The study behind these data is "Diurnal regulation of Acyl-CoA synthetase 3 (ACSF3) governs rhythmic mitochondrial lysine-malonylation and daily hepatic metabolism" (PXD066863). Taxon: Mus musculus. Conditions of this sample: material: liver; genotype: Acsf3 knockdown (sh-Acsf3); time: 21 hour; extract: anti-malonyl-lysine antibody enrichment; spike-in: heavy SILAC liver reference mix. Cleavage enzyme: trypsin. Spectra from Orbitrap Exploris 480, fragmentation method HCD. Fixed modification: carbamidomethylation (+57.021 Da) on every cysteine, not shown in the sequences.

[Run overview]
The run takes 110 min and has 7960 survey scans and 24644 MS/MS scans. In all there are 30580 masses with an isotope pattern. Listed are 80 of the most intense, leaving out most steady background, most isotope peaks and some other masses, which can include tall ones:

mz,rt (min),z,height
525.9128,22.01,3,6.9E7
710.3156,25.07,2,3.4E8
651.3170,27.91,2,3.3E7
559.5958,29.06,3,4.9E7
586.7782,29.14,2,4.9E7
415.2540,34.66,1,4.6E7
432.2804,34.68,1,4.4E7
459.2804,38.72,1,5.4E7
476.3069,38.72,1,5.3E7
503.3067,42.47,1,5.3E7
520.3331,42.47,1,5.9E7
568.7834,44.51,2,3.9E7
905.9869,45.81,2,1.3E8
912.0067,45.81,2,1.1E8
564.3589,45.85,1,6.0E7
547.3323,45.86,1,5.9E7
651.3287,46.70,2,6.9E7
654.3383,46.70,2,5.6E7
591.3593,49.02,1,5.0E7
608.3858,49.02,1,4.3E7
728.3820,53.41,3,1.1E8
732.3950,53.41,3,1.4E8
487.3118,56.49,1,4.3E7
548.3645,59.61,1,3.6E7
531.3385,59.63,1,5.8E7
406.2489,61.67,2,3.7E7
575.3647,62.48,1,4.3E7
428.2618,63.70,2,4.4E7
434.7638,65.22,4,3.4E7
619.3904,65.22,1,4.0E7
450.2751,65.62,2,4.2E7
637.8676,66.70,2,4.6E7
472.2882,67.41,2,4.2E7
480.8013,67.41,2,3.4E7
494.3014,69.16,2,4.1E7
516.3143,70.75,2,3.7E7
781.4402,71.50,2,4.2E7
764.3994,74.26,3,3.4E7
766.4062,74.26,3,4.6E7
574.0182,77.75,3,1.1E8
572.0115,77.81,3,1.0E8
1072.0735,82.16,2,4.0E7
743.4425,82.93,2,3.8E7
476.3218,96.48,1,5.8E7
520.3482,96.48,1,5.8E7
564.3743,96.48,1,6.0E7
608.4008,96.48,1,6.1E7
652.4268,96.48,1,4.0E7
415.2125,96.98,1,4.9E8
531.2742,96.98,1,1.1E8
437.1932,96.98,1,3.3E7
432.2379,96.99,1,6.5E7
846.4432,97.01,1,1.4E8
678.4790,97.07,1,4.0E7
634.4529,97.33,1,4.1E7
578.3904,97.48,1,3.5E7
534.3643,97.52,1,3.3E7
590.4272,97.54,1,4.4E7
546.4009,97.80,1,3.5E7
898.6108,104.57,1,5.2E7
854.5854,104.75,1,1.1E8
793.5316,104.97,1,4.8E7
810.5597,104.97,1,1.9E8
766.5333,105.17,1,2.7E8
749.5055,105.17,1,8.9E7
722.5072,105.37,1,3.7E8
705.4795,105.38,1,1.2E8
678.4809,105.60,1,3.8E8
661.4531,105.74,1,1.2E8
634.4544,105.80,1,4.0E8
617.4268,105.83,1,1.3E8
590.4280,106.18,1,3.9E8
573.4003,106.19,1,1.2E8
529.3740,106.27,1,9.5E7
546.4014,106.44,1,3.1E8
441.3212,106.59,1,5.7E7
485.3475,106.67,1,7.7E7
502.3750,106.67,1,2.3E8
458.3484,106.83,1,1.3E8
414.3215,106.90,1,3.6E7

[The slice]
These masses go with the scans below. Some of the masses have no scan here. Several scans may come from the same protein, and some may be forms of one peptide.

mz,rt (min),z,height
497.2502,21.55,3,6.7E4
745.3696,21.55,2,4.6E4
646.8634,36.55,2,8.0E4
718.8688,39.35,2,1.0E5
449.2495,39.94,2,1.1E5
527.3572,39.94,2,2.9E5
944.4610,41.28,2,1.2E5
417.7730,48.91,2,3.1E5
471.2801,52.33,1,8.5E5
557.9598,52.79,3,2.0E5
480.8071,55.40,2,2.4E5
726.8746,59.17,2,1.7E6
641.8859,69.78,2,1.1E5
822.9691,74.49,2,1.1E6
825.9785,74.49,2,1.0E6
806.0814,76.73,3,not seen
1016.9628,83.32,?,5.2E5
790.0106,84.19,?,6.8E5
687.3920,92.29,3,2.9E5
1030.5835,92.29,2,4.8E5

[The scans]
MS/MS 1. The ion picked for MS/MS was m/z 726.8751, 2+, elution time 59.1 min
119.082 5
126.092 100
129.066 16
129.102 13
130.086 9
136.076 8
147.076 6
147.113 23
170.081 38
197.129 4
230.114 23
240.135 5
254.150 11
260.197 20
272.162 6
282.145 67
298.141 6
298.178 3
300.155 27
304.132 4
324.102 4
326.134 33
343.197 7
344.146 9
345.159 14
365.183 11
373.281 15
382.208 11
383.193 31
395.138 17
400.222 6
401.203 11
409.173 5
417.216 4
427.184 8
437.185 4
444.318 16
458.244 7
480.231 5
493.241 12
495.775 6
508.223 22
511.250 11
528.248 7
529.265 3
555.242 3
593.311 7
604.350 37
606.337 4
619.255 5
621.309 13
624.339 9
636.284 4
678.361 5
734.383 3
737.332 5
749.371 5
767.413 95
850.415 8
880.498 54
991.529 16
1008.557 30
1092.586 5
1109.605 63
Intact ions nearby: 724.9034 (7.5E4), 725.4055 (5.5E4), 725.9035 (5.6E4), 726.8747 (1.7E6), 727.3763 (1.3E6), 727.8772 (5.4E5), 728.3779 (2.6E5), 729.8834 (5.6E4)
Proposed sequence: EK(+86.00)TQIYCALLK
Confidence: 0.99
Assigned peaks: 129.10 y1-H2O; 130.09 y1-NH3; 136.08 Y immonium; 147.11 y1; 230.11 internal TQ; 260.20 y2; 324.10 internal YC; 326.13 b2-H2O; 343.20 internal TQI; 344.15 b2; 345.16 internal CAL; 373.28 y3; 395.14 internal YCA; 427.18 b3-H2O; 437.19 internal IYC; 444.32 y4; 458.24 internal CALL; 508.22 internal IYCA; 555.24 b4-H2O; 604.35 y5; 767.41 y6; 880.50 y7; 991.53 y8-NH3; 1008.56 y8; 1092.59 y9-NH3; 1109.61 y9

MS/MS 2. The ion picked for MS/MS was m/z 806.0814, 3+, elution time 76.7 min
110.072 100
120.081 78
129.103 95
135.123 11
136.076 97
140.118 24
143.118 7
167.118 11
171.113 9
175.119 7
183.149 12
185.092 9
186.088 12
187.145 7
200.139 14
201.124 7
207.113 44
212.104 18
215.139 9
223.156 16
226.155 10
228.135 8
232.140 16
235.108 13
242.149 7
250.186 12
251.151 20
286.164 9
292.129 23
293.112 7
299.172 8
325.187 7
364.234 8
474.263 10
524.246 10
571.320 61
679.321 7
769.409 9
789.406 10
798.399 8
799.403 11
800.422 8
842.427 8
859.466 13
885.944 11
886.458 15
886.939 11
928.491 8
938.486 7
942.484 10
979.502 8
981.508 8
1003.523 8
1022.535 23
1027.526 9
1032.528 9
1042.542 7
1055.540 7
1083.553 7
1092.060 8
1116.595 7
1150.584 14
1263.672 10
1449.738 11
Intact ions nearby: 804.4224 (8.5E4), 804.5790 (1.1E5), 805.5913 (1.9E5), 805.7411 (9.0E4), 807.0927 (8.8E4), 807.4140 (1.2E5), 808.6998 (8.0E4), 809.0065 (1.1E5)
Proposed sequence: AYGAGLLSSFGELQYCLSDK(+6.02)PK(+6.02)
Confidence: 0.99
Assigned peaks: 120.08 F immonium; 135.12 y1-H2O; 136.08 Y immonium; 186.09 internal GAG; 207.11 a2; 235.11 b2; 242.15 internal AGL; 250.19 y2; 292.13 b3; 299.17 internal GAGL; 842.43 y14(2+); 859.47 y7; 885.94 y15(2+); 942.48 y16(2+); 1022.54 y8; 1027.53 y18(2+); 1150.58 y9; 1263.67 y10; 1449.74 y12

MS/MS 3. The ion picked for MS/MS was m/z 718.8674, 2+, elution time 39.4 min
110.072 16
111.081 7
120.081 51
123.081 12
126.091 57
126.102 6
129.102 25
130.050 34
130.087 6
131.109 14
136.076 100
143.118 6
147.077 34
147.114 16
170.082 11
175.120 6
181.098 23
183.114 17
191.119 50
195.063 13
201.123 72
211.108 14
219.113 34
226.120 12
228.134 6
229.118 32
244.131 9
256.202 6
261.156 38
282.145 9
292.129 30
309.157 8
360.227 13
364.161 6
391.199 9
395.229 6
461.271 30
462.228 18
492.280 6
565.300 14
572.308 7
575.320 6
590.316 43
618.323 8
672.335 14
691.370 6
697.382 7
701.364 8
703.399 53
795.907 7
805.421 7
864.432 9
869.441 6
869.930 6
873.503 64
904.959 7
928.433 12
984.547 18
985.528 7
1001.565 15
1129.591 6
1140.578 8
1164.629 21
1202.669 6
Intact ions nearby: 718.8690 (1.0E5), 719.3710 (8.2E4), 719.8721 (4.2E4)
Proposed sequence: EVYQK(+86.00)IETVNK
Confidence: 0.99
Assigned peaks: 129.10 y1-H2O; 130.09 y1-NH3; 136.08 Y immonium; 147.11 y1; 201.12 a2; 211.11 b2-H2O; 229.12 b2; 244.13 y2-NH3; 261.16 y2; 360.23 y3; 391.20 internal VYQ; 461.27 y4; 572.31 y5-H2O; 590.32 y5; 703.40 y6

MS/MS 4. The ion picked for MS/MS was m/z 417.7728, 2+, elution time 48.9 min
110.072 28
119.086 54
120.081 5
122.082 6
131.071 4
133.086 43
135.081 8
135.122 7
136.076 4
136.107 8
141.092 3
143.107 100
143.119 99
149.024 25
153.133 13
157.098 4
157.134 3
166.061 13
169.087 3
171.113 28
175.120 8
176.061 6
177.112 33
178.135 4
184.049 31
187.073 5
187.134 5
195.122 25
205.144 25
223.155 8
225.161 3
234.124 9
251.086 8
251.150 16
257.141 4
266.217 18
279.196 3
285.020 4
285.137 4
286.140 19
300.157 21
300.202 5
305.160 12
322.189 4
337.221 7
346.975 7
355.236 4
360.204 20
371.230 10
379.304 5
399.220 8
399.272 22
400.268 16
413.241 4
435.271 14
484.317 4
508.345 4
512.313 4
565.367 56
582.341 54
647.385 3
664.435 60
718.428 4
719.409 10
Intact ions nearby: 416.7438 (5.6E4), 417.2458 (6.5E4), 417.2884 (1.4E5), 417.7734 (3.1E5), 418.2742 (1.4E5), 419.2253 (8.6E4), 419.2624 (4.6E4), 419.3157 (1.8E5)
Proposed sequence: GLVGEIIK(+6.02)
Confidence: 0.99
Assigned peaks: 135.12 y1-H2O; 136.11 y1-NH3; 143.12 a2; 153.13 y1; 171.11 b2; 266.22 y2; 286.14 internal VGE; 300.16 internal GEI; 379.30 y3; 413.24 internal GEII; 508.35 y4; 565.37 y5; 664.44 y6

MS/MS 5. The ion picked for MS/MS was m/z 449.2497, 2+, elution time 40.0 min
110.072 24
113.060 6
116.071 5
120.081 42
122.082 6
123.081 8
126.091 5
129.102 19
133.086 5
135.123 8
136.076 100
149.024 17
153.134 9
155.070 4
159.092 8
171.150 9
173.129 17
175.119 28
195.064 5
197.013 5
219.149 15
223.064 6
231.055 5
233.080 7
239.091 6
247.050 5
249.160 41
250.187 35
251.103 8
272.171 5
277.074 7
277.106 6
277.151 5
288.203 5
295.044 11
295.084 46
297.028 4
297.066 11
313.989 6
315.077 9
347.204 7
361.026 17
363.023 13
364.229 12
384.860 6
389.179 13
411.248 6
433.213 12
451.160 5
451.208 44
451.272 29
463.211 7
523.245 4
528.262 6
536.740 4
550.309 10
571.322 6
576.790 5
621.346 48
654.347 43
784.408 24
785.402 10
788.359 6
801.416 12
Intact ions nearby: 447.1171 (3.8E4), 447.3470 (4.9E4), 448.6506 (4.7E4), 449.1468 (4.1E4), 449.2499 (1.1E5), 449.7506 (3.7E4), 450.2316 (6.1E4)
Proposed sequence: LYAWNPK(+6.02)
Confidence: 0.99
Assigned peaks: 135.12 y1-H2O; 136.08 Y immonium; 153.13 y1; 159.09 W immonium; 249.16 a2; 250.19 y2; 347.20 y3-NH3; 364.23 y3; 550.31 y4; 621.35 y5; 784.41 y6

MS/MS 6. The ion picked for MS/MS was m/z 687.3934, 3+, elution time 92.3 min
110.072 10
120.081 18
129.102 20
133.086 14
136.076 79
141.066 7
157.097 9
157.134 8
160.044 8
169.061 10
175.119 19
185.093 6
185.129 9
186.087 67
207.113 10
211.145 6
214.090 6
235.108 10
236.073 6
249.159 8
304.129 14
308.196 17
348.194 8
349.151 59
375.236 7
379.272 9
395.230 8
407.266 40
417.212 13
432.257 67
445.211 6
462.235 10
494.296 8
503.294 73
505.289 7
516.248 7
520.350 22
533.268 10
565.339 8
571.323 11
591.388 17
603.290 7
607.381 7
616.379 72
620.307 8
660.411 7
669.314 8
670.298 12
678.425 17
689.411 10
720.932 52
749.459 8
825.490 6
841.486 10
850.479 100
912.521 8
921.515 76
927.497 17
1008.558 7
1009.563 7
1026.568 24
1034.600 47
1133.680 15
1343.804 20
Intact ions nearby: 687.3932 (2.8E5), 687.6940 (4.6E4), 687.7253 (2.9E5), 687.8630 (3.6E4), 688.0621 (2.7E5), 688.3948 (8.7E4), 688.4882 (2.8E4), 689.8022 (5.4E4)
Proposed sequence: ANYLASPPLVIAYAIAGTVR
Confidence: 0.99
Assigned peaks: 136.08 Y immonium; 157.10 internal SP-CO; 157.13 internal LA-CO; 169.06 b2-NH3; 175.12 y1; 185.09 internal SP; 185.13 internal LA; 186.09 b2; 207.11 internal AY-CO; 211.15 internal PL; 235.11 internal AY; 308.20 internal PPL; 348.19 internal YLA; 349.15 b3; 375.24 y3; 395.23 internal SPPL; 407.27 internal PPLV; 432.26 y4; 445.21 b4-NH3; 462.24 b4; 503.29 y5; 516.25 b5-NH3; 520.35 internal PPLVI; 533.27 b5; 591.39 internal PPLVIA; 616.38 y6; 620.31 b6; 720.93 y14(2+); 850.48 y8; 921.52 y9; 927.50 b9; 1008.56 b10-H2O; 1009.56 b10-H2O iso1; 1026.57 b10; 1034.60 y10; 1343.80 y13

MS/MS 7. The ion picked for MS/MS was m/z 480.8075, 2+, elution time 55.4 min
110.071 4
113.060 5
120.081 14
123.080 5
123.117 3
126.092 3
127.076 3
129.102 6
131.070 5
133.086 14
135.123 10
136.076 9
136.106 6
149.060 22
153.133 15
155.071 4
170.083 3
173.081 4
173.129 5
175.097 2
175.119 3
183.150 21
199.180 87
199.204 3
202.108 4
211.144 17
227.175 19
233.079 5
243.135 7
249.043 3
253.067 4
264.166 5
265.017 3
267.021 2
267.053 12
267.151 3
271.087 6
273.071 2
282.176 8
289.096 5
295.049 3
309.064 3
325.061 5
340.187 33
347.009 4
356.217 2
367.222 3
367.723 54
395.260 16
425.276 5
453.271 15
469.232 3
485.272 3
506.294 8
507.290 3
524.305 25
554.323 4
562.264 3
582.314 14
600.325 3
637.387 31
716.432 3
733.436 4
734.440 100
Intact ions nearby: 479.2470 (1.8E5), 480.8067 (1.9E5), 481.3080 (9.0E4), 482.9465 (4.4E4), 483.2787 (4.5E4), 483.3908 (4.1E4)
Proposed sequence: LLPLELEK(+6.02)
Confidence: 0.99
Assigned peaks: 135.12 y1-H2O; 136.11 y1-NH3; 153.13 y1; 183.15 internal LP-CO; 199.18 a2; 211.14 internal LP; 227.18 b2; 243.14 internal LE; 264.17 y2-H2O; 282.18 y2; 340.19 internal PLE; 356.22 internal LEL; 367.72 y6(2+); 395.26 y3; 453.27 internal LPLE; 506.29 y4-H2O; 524.31 y4; 582.31 internal PLELE; 637.39 y5; 716.43 y6-H2O; 734.44 y6

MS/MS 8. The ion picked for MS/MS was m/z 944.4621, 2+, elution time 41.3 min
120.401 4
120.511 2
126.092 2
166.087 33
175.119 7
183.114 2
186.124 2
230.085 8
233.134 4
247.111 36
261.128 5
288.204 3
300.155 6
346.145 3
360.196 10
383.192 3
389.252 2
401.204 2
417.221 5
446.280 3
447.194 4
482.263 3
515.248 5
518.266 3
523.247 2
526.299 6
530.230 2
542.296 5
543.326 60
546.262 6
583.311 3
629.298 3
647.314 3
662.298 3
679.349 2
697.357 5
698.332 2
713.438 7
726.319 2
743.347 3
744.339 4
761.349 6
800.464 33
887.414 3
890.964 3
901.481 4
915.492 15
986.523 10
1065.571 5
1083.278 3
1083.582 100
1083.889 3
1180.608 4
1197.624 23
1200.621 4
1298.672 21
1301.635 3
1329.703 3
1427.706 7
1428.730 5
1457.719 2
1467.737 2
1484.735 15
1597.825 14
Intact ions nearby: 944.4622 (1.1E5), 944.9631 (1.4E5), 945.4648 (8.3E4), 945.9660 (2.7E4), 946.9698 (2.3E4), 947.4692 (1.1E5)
Proposed sequence: VM(+15.99)LGETNPADSK(+86.00)PGTIR
Confidence: 0.98
Assigned peaks: 175.12 y1; 183.11 b2-CH4SO; 247.11 b2; 288.20 y2; 300.16 internal LGE; 360.20 b3; 389.25 y3; 401.20 internal LGET; 417.22 b4; 446.28 y4; 447.19 internal M(+15.99)LGE; 482.26 b5-CH4SO; 518.27 a5; 526.30 y5-NH3; 543.33 y5; 546.26 b5; 583.31 b6-CH4SO; 629.30 b6-H2O; 647.31 b6; 697.36 b7-CH4SO; 743.35 b7-H2O; 761.35 b7

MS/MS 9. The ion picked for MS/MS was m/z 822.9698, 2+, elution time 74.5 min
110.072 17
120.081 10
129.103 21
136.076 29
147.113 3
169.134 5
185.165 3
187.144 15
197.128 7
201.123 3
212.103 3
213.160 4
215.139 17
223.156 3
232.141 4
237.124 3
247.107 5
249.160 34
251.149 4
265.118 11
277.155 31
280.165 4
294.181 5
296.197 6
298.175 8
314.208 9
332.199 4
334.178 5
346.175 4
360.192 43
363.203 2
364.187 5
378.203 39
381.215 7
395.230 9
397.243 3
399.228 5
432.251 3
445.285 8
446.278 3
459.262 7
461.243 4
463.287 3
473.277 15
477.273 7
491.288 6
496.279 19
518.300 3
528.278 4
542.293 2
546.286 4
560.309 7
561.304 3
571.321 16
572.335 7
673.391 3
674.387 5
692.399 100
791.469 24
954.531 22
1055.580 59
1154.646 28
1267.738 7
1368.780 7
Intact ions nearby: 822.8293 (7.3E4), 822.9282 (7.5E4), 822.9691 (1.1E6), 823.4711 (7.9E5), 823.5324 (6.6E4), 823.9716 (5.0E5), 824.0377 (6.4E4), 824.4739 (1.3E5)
Proposed sequence: LYTLVTYVPVTTFK
Confidence: 0.99
Assigned peaks: 120.08 F immonium; 129.10 y1-H2O; 136.08 Y immonium; 147.11 y1; 169.13 internal VP-CO; 185.17 internal LV-CO; 187.14 internal TL-CO; 197.13 internal VP; 201.12 internal VT; 213.16 internal LV; 215.14 internal TL; 237.12 internal YT-CO; 247.11 internal YT-H2O; 249.16 a2; 265.12 internal YT; 277.16 b2; 280.17 internal PVT-H2O; 294.18 y2; 296.20 internal VPV; 298.18 internal PVT; 314.21 internal TLV; 346.18 internal VTY-H2O; 360.19 b3-H2O; 364.19 internal VTY; 378.20 b3; 395.23 y3; 397.24 internal VPVT; 399.23 internal PVTT; 459.26 internal YVPV; 461.24 internal TYVP; 473.28 b4-H2O; 477.27 internal YTLV; 491.29 b4; 496.28 y4; 673.39 b6-H2O; 674.39 y6-H2O; 692.40 y6; 791.47 y7; 954.53 y8; 1055.58 y9; 1154.65 y10; 1267.74 y11; 1368.78 y12

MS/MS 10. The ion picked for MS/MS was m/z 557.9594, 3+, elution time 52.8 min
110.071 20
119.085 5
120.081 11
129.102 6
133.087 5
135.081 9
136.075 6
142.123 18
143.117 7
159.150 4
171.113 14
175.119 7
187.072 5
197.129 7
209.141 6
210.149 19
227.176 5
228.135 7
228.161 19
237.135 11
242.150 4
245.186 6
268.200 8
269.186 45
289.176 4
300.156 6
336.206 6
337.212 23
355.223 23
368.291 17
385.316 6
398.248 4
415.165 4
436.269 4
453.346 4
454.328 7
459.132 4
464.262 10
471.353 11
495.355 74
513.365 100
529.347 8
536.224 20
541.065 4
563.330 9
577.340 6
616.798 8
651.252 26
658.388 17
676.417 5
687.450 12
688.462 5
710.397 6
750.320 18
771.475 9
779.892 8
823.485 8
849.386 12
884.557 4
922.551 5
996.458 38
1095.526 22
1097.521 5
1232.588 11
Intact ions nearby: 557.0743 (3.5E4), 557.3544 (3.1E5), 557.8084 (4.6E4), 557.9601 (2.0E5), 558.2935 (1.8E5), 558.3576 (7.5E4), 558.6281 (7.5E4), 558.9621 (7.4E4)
Proposed sequence: LGAVVHVFVVDCSNR
Confidence: 0.99
Assigned peaks: 110.07 H immonium; 120.08 F immonium; 143.12 a2; 171.11 b2; 175.12 y1; 228.14 internal GAV; 242.15 b3; 289.18 b6(2+); 336.21 internal VVH; 536.22 y4; 577.34 b6; 616.80 y10(2+); 651.25 y5; 676.42 b7; 750.32 y6; 779.89 y14(2+); 823.49 b8; 849.39 y7; 922.55 b9; 996.46 y8; 1095.53 y9; 1232.59 y10

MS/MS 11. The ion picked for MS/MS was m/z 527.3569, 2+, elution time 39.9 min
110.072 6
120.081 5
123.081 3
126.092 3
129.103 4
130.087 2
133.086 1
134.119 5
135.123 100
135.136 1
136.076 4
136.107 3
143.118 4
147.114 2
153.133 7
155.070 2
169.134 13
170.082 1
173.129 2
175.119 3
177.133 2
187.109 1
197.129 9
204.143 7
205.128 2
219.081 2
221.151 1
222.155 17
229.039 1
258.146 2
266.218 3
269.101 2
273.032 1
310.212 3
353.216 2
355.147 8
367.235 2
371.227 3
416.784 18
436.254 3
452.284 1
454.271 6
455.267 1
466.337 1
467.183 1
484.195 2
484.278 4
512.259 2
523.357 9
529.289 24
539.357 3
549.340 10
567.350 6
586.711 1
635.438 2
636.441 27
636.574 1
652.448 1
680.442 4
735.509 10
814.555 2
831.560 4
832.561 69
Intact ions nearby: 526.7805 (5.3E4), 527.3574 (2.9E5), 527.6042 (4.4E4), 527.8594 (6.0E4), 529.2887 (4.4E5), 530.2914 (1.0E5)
Proposed sequence: SK(+6.02)PVLGSIIK(+6.02)
Confidence: 0.99
Assigned peaks: 135.12 y1-H2O; 136.11 y1-NH3; 153.13 y1; 204.14 b2-H2O; 205.13 b2-NH3; 222.16 b2; 258.15 internal LGS; 266.22 y2; 310.21 y6-NH3(2+); 367.24 internal PVLG; 371.23 internal LGSI; 416.78 y8(2+); 454.27 internal PVLGS; 466.34 y4; 523.36 y5; 567.35 internal PVLGSI; 636.44 y6; 735.51 y7; 814.56 y8-H2O; 832.56 y8

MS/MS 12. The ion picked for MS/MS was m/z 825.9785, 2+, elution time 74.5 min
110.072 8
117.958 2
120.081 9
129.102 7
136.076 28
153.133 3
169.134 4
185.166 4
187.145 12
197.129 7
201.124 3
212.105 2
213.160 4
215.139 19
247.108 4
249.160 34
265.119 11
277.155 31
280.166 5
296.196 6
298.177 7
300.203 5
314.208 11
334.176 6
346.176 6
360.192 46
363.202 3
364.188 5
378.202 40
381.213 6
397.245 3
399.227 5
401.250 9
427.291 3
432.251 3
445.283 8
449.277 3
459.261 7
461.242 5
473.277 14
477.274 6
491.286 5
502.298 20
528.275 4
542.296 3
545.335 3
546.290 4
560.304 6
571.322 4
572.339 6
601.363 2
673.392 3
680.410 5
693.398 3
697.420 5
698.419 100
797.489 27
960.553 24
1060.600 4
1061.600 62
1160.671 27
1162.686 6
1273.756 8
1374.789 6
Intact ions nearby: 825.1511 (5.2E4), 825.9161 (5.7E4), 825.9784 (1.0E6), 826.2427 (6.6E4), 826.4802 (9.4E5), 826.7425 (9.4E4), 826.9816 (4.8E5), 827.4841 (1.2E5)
Compared with scan 9, the neutral mass is about 6.02 Da heavier. Recurring here: that scan's b2, b3 and b4. Moved by the same mass: scan 9's y1 to 153.13, y2 to 300.20, y3 to 401.25, y4 to 502.30, y6 to 698.42.
Proposed sequence: LYTLVTYVPVTTFK(+6.02)
Confidence: 0.99
Assigned peaks: 120.08 F immonium; 136.08 Y immonium; 153.13 y1; 169.13 internal VP-CO; 185.17 internal LV-CO; 187.15 internal TL-CO; 197.13 internal VP; 201.12 internal VT; 213.16 internal LV; 215.14 internal TL; 247.11 internal YT-H2O; 249.16 a2; 265.12 internal YT; 277.16 b2; 280.17 internal PVT-H2O; 296.20 internal VPV; 298.18 internal PVT; 300.20 y2; 314.21 internal TLV; 346.18 internal VTY-H2O; 360.19 b3-H2O; 364.19 internal VTY; 378.20 b3; 397.25 internal VPVT; 399.23 internal PVTT; 401.25 y3; 459.26 internal YVPV; 461.24 internal TYVP; 473.28 b4-H2O; 477.27 internal YTLV; 491.29 b4; 502.30 y4; 546.29 internal PVTTF; 572.34 b5-H2O; 601.36 y5; 673.39 b6-H2O; 680.41 y6-H2O; 698.42 y6; 797.49 y7; 960.55 y8; 1061.60 y9; 1160.67 y10; 1273.76 y11; 1374.79 y12

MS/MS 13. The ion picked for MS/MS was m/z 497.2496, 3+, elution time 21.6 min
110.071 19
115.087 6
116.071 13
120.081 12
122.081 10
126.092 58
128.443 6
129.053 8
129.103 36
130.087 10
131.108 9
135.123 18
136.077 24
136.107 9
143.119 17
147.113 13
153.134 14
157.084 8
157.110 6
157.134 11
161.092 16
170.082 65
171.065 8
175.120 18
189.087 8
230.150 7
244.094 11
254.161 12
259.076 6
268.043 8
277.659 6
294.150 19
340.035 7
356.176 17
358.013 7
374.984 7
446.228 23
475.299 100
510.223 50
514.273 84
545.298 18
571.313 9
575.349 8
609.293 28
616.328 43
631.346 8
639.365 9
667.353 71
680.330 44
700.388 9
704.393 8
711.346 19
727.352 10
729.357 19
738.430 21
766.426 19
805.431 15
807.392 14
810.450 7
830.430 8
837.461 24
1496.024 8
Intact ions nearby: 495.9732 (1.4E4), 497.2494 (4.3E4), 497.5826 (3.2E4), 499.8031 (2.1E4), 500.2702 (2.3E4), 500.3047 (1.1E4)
Proposed sequence: RPQDK(+86.00)VAVSEM(+15.99)K
Confidence: 0.99
Assigned peaks: 129.10 y1-H2O; 130.09 y1-NH3; 147.11 y1; 230.15 y2-CH4SO; 254.16 b2; 294.15 y2; 356.18 b5(2+); 446.23 y4-CH4SO; 510.22 y4; 545.30 y5-CH4SO; 609.29 y5; 616.33 y6-CH4SO; 680.33 y6; 711.35 b5

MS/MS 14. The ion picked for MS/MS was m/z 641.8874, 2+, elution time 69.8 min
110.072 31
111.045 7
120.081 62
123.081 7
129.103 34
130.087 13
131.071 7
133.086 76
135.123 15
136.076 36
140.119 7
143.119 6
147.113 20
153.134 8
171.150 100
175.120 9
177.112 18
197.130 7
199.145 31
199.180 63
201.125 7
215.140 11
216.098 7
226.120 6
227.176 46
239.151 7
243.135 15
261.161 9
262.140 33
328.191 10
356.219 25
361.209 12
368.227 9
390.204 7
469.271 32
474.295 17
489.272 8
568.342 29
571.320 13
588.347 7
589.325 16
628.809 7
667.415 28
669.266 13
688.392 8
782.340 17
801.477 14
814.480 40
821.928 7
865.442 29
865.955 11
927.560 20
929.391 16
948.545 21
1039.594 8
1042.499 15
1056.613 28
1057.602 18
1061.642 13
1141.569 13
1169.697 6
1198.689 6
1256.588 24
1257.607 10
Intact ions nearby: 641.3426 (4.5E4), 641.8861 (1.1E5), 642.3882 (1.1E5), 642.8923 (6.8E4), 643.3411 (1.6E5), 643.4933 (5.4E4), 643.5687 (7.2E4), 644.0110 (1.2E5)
Proposed sequence: ILELFVVTNTK(+6.02)
Confidence: 0.99
Assigned peaks: 120.08 F immonium; 135.12 y1-H2O; 153.13 y1; 199.18 a2; 227.18 b2; 356.22 b3; 368.23 y3; 390.20 internal ELF; 469.27 y4; 489.27 internal ELFV; 568.34 y5; 667.42 y6; 814.48 y7; 927.56 y8; 1039.59 y9-NH3; 1056.61 y9; 1169.70 y10

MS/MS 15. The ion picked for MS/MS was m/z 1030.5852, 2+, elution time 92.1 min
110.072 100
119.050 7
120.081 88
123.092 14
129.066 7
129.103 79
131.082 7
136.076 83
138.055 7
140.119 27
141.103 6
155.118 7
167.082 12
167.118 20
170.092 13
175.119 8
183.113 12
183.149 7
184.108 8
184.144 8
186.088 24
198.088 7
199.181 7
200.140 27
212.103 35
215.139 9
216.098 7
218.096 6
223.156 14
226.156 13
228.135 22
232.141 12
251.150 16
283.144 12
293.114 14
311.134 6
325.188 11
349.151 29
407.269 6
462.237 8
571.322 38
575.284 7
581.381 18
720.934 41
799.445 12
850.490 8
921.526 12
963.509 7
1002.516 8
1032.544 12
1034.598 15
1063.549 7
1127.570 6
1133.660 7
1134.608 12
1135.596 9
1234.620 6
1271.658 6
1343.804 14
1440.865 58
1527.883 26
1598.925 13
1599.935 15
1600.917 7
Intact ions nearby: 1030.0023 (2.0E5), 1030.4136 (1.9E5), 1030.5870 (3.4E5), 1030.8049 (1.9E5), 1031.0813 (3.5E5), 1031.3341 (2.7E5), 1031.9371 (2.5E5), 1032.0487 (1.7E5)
Same neutral mass as scan 6, at another charge and at about the same time. The peaks in common include that scan's b3, b4, y1, y8, y9, y10, y13 and y14(2+).
Proposed sequence: ANYLASPPLVIAYAIAGTVR
Confidence: 0.99
Assigned peaks: 136.08 Y immonium; 175.12 y1; 186.09 b2; 349.15 b3; 407.27 internal PPLV; 462.24 b4; 720.93 y14(2+); 850.49 y8; 921.53 y9; 1034.60 y10; 1133.66 y11; 1343.80 y13; 1440.87 y14; 1527.88 y15; 1598.93 y16; 1599.94 y16 iso1

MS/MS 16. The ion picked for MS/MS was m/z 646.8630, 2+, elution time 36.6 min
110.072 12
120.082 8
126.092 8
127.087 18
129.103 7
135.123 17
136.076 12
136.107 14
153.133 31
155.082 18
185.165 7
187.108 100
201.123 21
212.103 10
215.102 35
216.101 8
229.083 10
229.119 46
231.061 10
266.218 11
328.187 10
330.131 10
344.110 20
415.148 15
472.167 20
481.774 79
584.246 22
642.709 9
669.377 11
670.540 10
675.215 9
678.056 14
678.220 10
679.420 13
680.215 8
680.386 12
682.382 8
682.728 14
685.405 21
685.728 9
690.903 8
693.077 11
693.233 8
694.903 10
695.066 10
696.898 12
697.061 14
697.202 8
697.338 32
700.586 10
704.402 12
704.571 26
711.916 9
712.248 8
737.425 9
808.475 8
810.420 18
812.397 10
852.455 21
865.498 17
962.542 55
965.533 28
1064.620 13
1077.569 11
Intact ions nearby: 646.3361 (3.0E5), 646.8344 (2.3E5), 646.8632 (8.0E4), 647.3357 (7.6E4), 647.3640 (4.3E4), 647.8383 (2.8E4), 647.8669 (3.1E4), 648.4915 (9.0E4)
Proposed sequence: VEVLDNTQQLK(+6.02)
Confidence: 0.99
Assigned peaks: 135.12 y1-H2O; 136.11 y1-NH3; 153.13 y1; 201.12 a2; 229.12 b2; 266.22 y2; 328.19 b3; 737.43 y6; 852.46 y7; 965.53 y8; 1064.62 y9

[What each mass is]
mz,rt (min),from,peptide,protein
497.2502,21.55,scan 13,RPQDK(+86.00)VAVSEM(+15.99)K,Aco1
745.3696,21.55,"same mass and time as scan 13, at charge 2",RPQDK(+86.00)VAVSEM(+15.99)K,Aco1
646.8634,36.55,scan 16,VEVLDNTQQLK(+6.02),Pah
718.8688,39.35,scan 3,EVYQK(+86.00)IETVNK,Aco1
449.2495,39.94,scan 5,LYAWNPK(+6.02),Aco1
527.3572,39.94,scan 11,SK(+6.02)PVLGSIIK(+6.02),Pah
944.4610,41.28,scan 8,VM(+15.99)LGETNPADSK(+86.00)PGTIR,Nme2 (or a close relative)
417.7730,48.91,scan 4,GLVGEIIK(+6.02),Nme2 (or a close relative)
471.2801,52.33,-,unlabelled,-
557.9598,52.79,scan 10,LGAVVHVFVVDCSNR,Hsd17b13
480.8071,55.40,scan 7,LLPLELEK(+6.02),Pah
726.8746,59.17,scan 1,EK(+86.00)TQIYCALLK,Aox3
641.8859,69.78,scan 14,ILELFVVTNTK(+6.02),Aox3
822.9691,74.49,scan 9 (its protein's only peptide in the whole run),LYTLVTYVPVTTFK,Rpl31 (rests on one peptide)
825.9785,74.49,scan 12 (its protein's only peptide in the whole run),LYTLVTYVPVTTFK(+6.02),Rpl31 (rests on one peptide)
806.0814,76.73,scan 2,AYGAGLLSSFGELQYCLSDK(+6.02)PK(+6.02),Pah
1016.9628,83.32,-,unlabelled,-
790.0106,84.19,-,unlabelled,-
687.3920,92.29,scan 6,ANYLASPPLVIAYAIAGTVR,Aco1
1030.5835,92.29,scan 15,ANYLASPPLVIAYAIAGTVR,Aco1

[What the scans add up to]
- Scans 1 and 14: 2 peptides of Aldehyde oxidase 3 (Aox3, G3X982). These scans cover residues 291-301 and 329-339 of its 1335 residues.
- Scans 2, 7, 11 and 16: 4 peptides of Phenylalanine-4-hydroxylase (Pah, P16331). These scans cover residues 87-96, 342-371 and 421-431 of its 453 residues.
- Scans 3, 5, 6, 13 and 15: 4 peptides of Cytoplasmic aconitate hydratase (Aco1, P28271). These scans cover residues 375-386, 548-567, 611-621 and 633-639 of its 889 residues.
- Scans 4 and 8: 2 peptides of Nucleoside diphosphate kinase B (Nme2, Q01768). These scans cover residues 19-26 and 89-105 of its 152 residues. Each could also come from a close relative.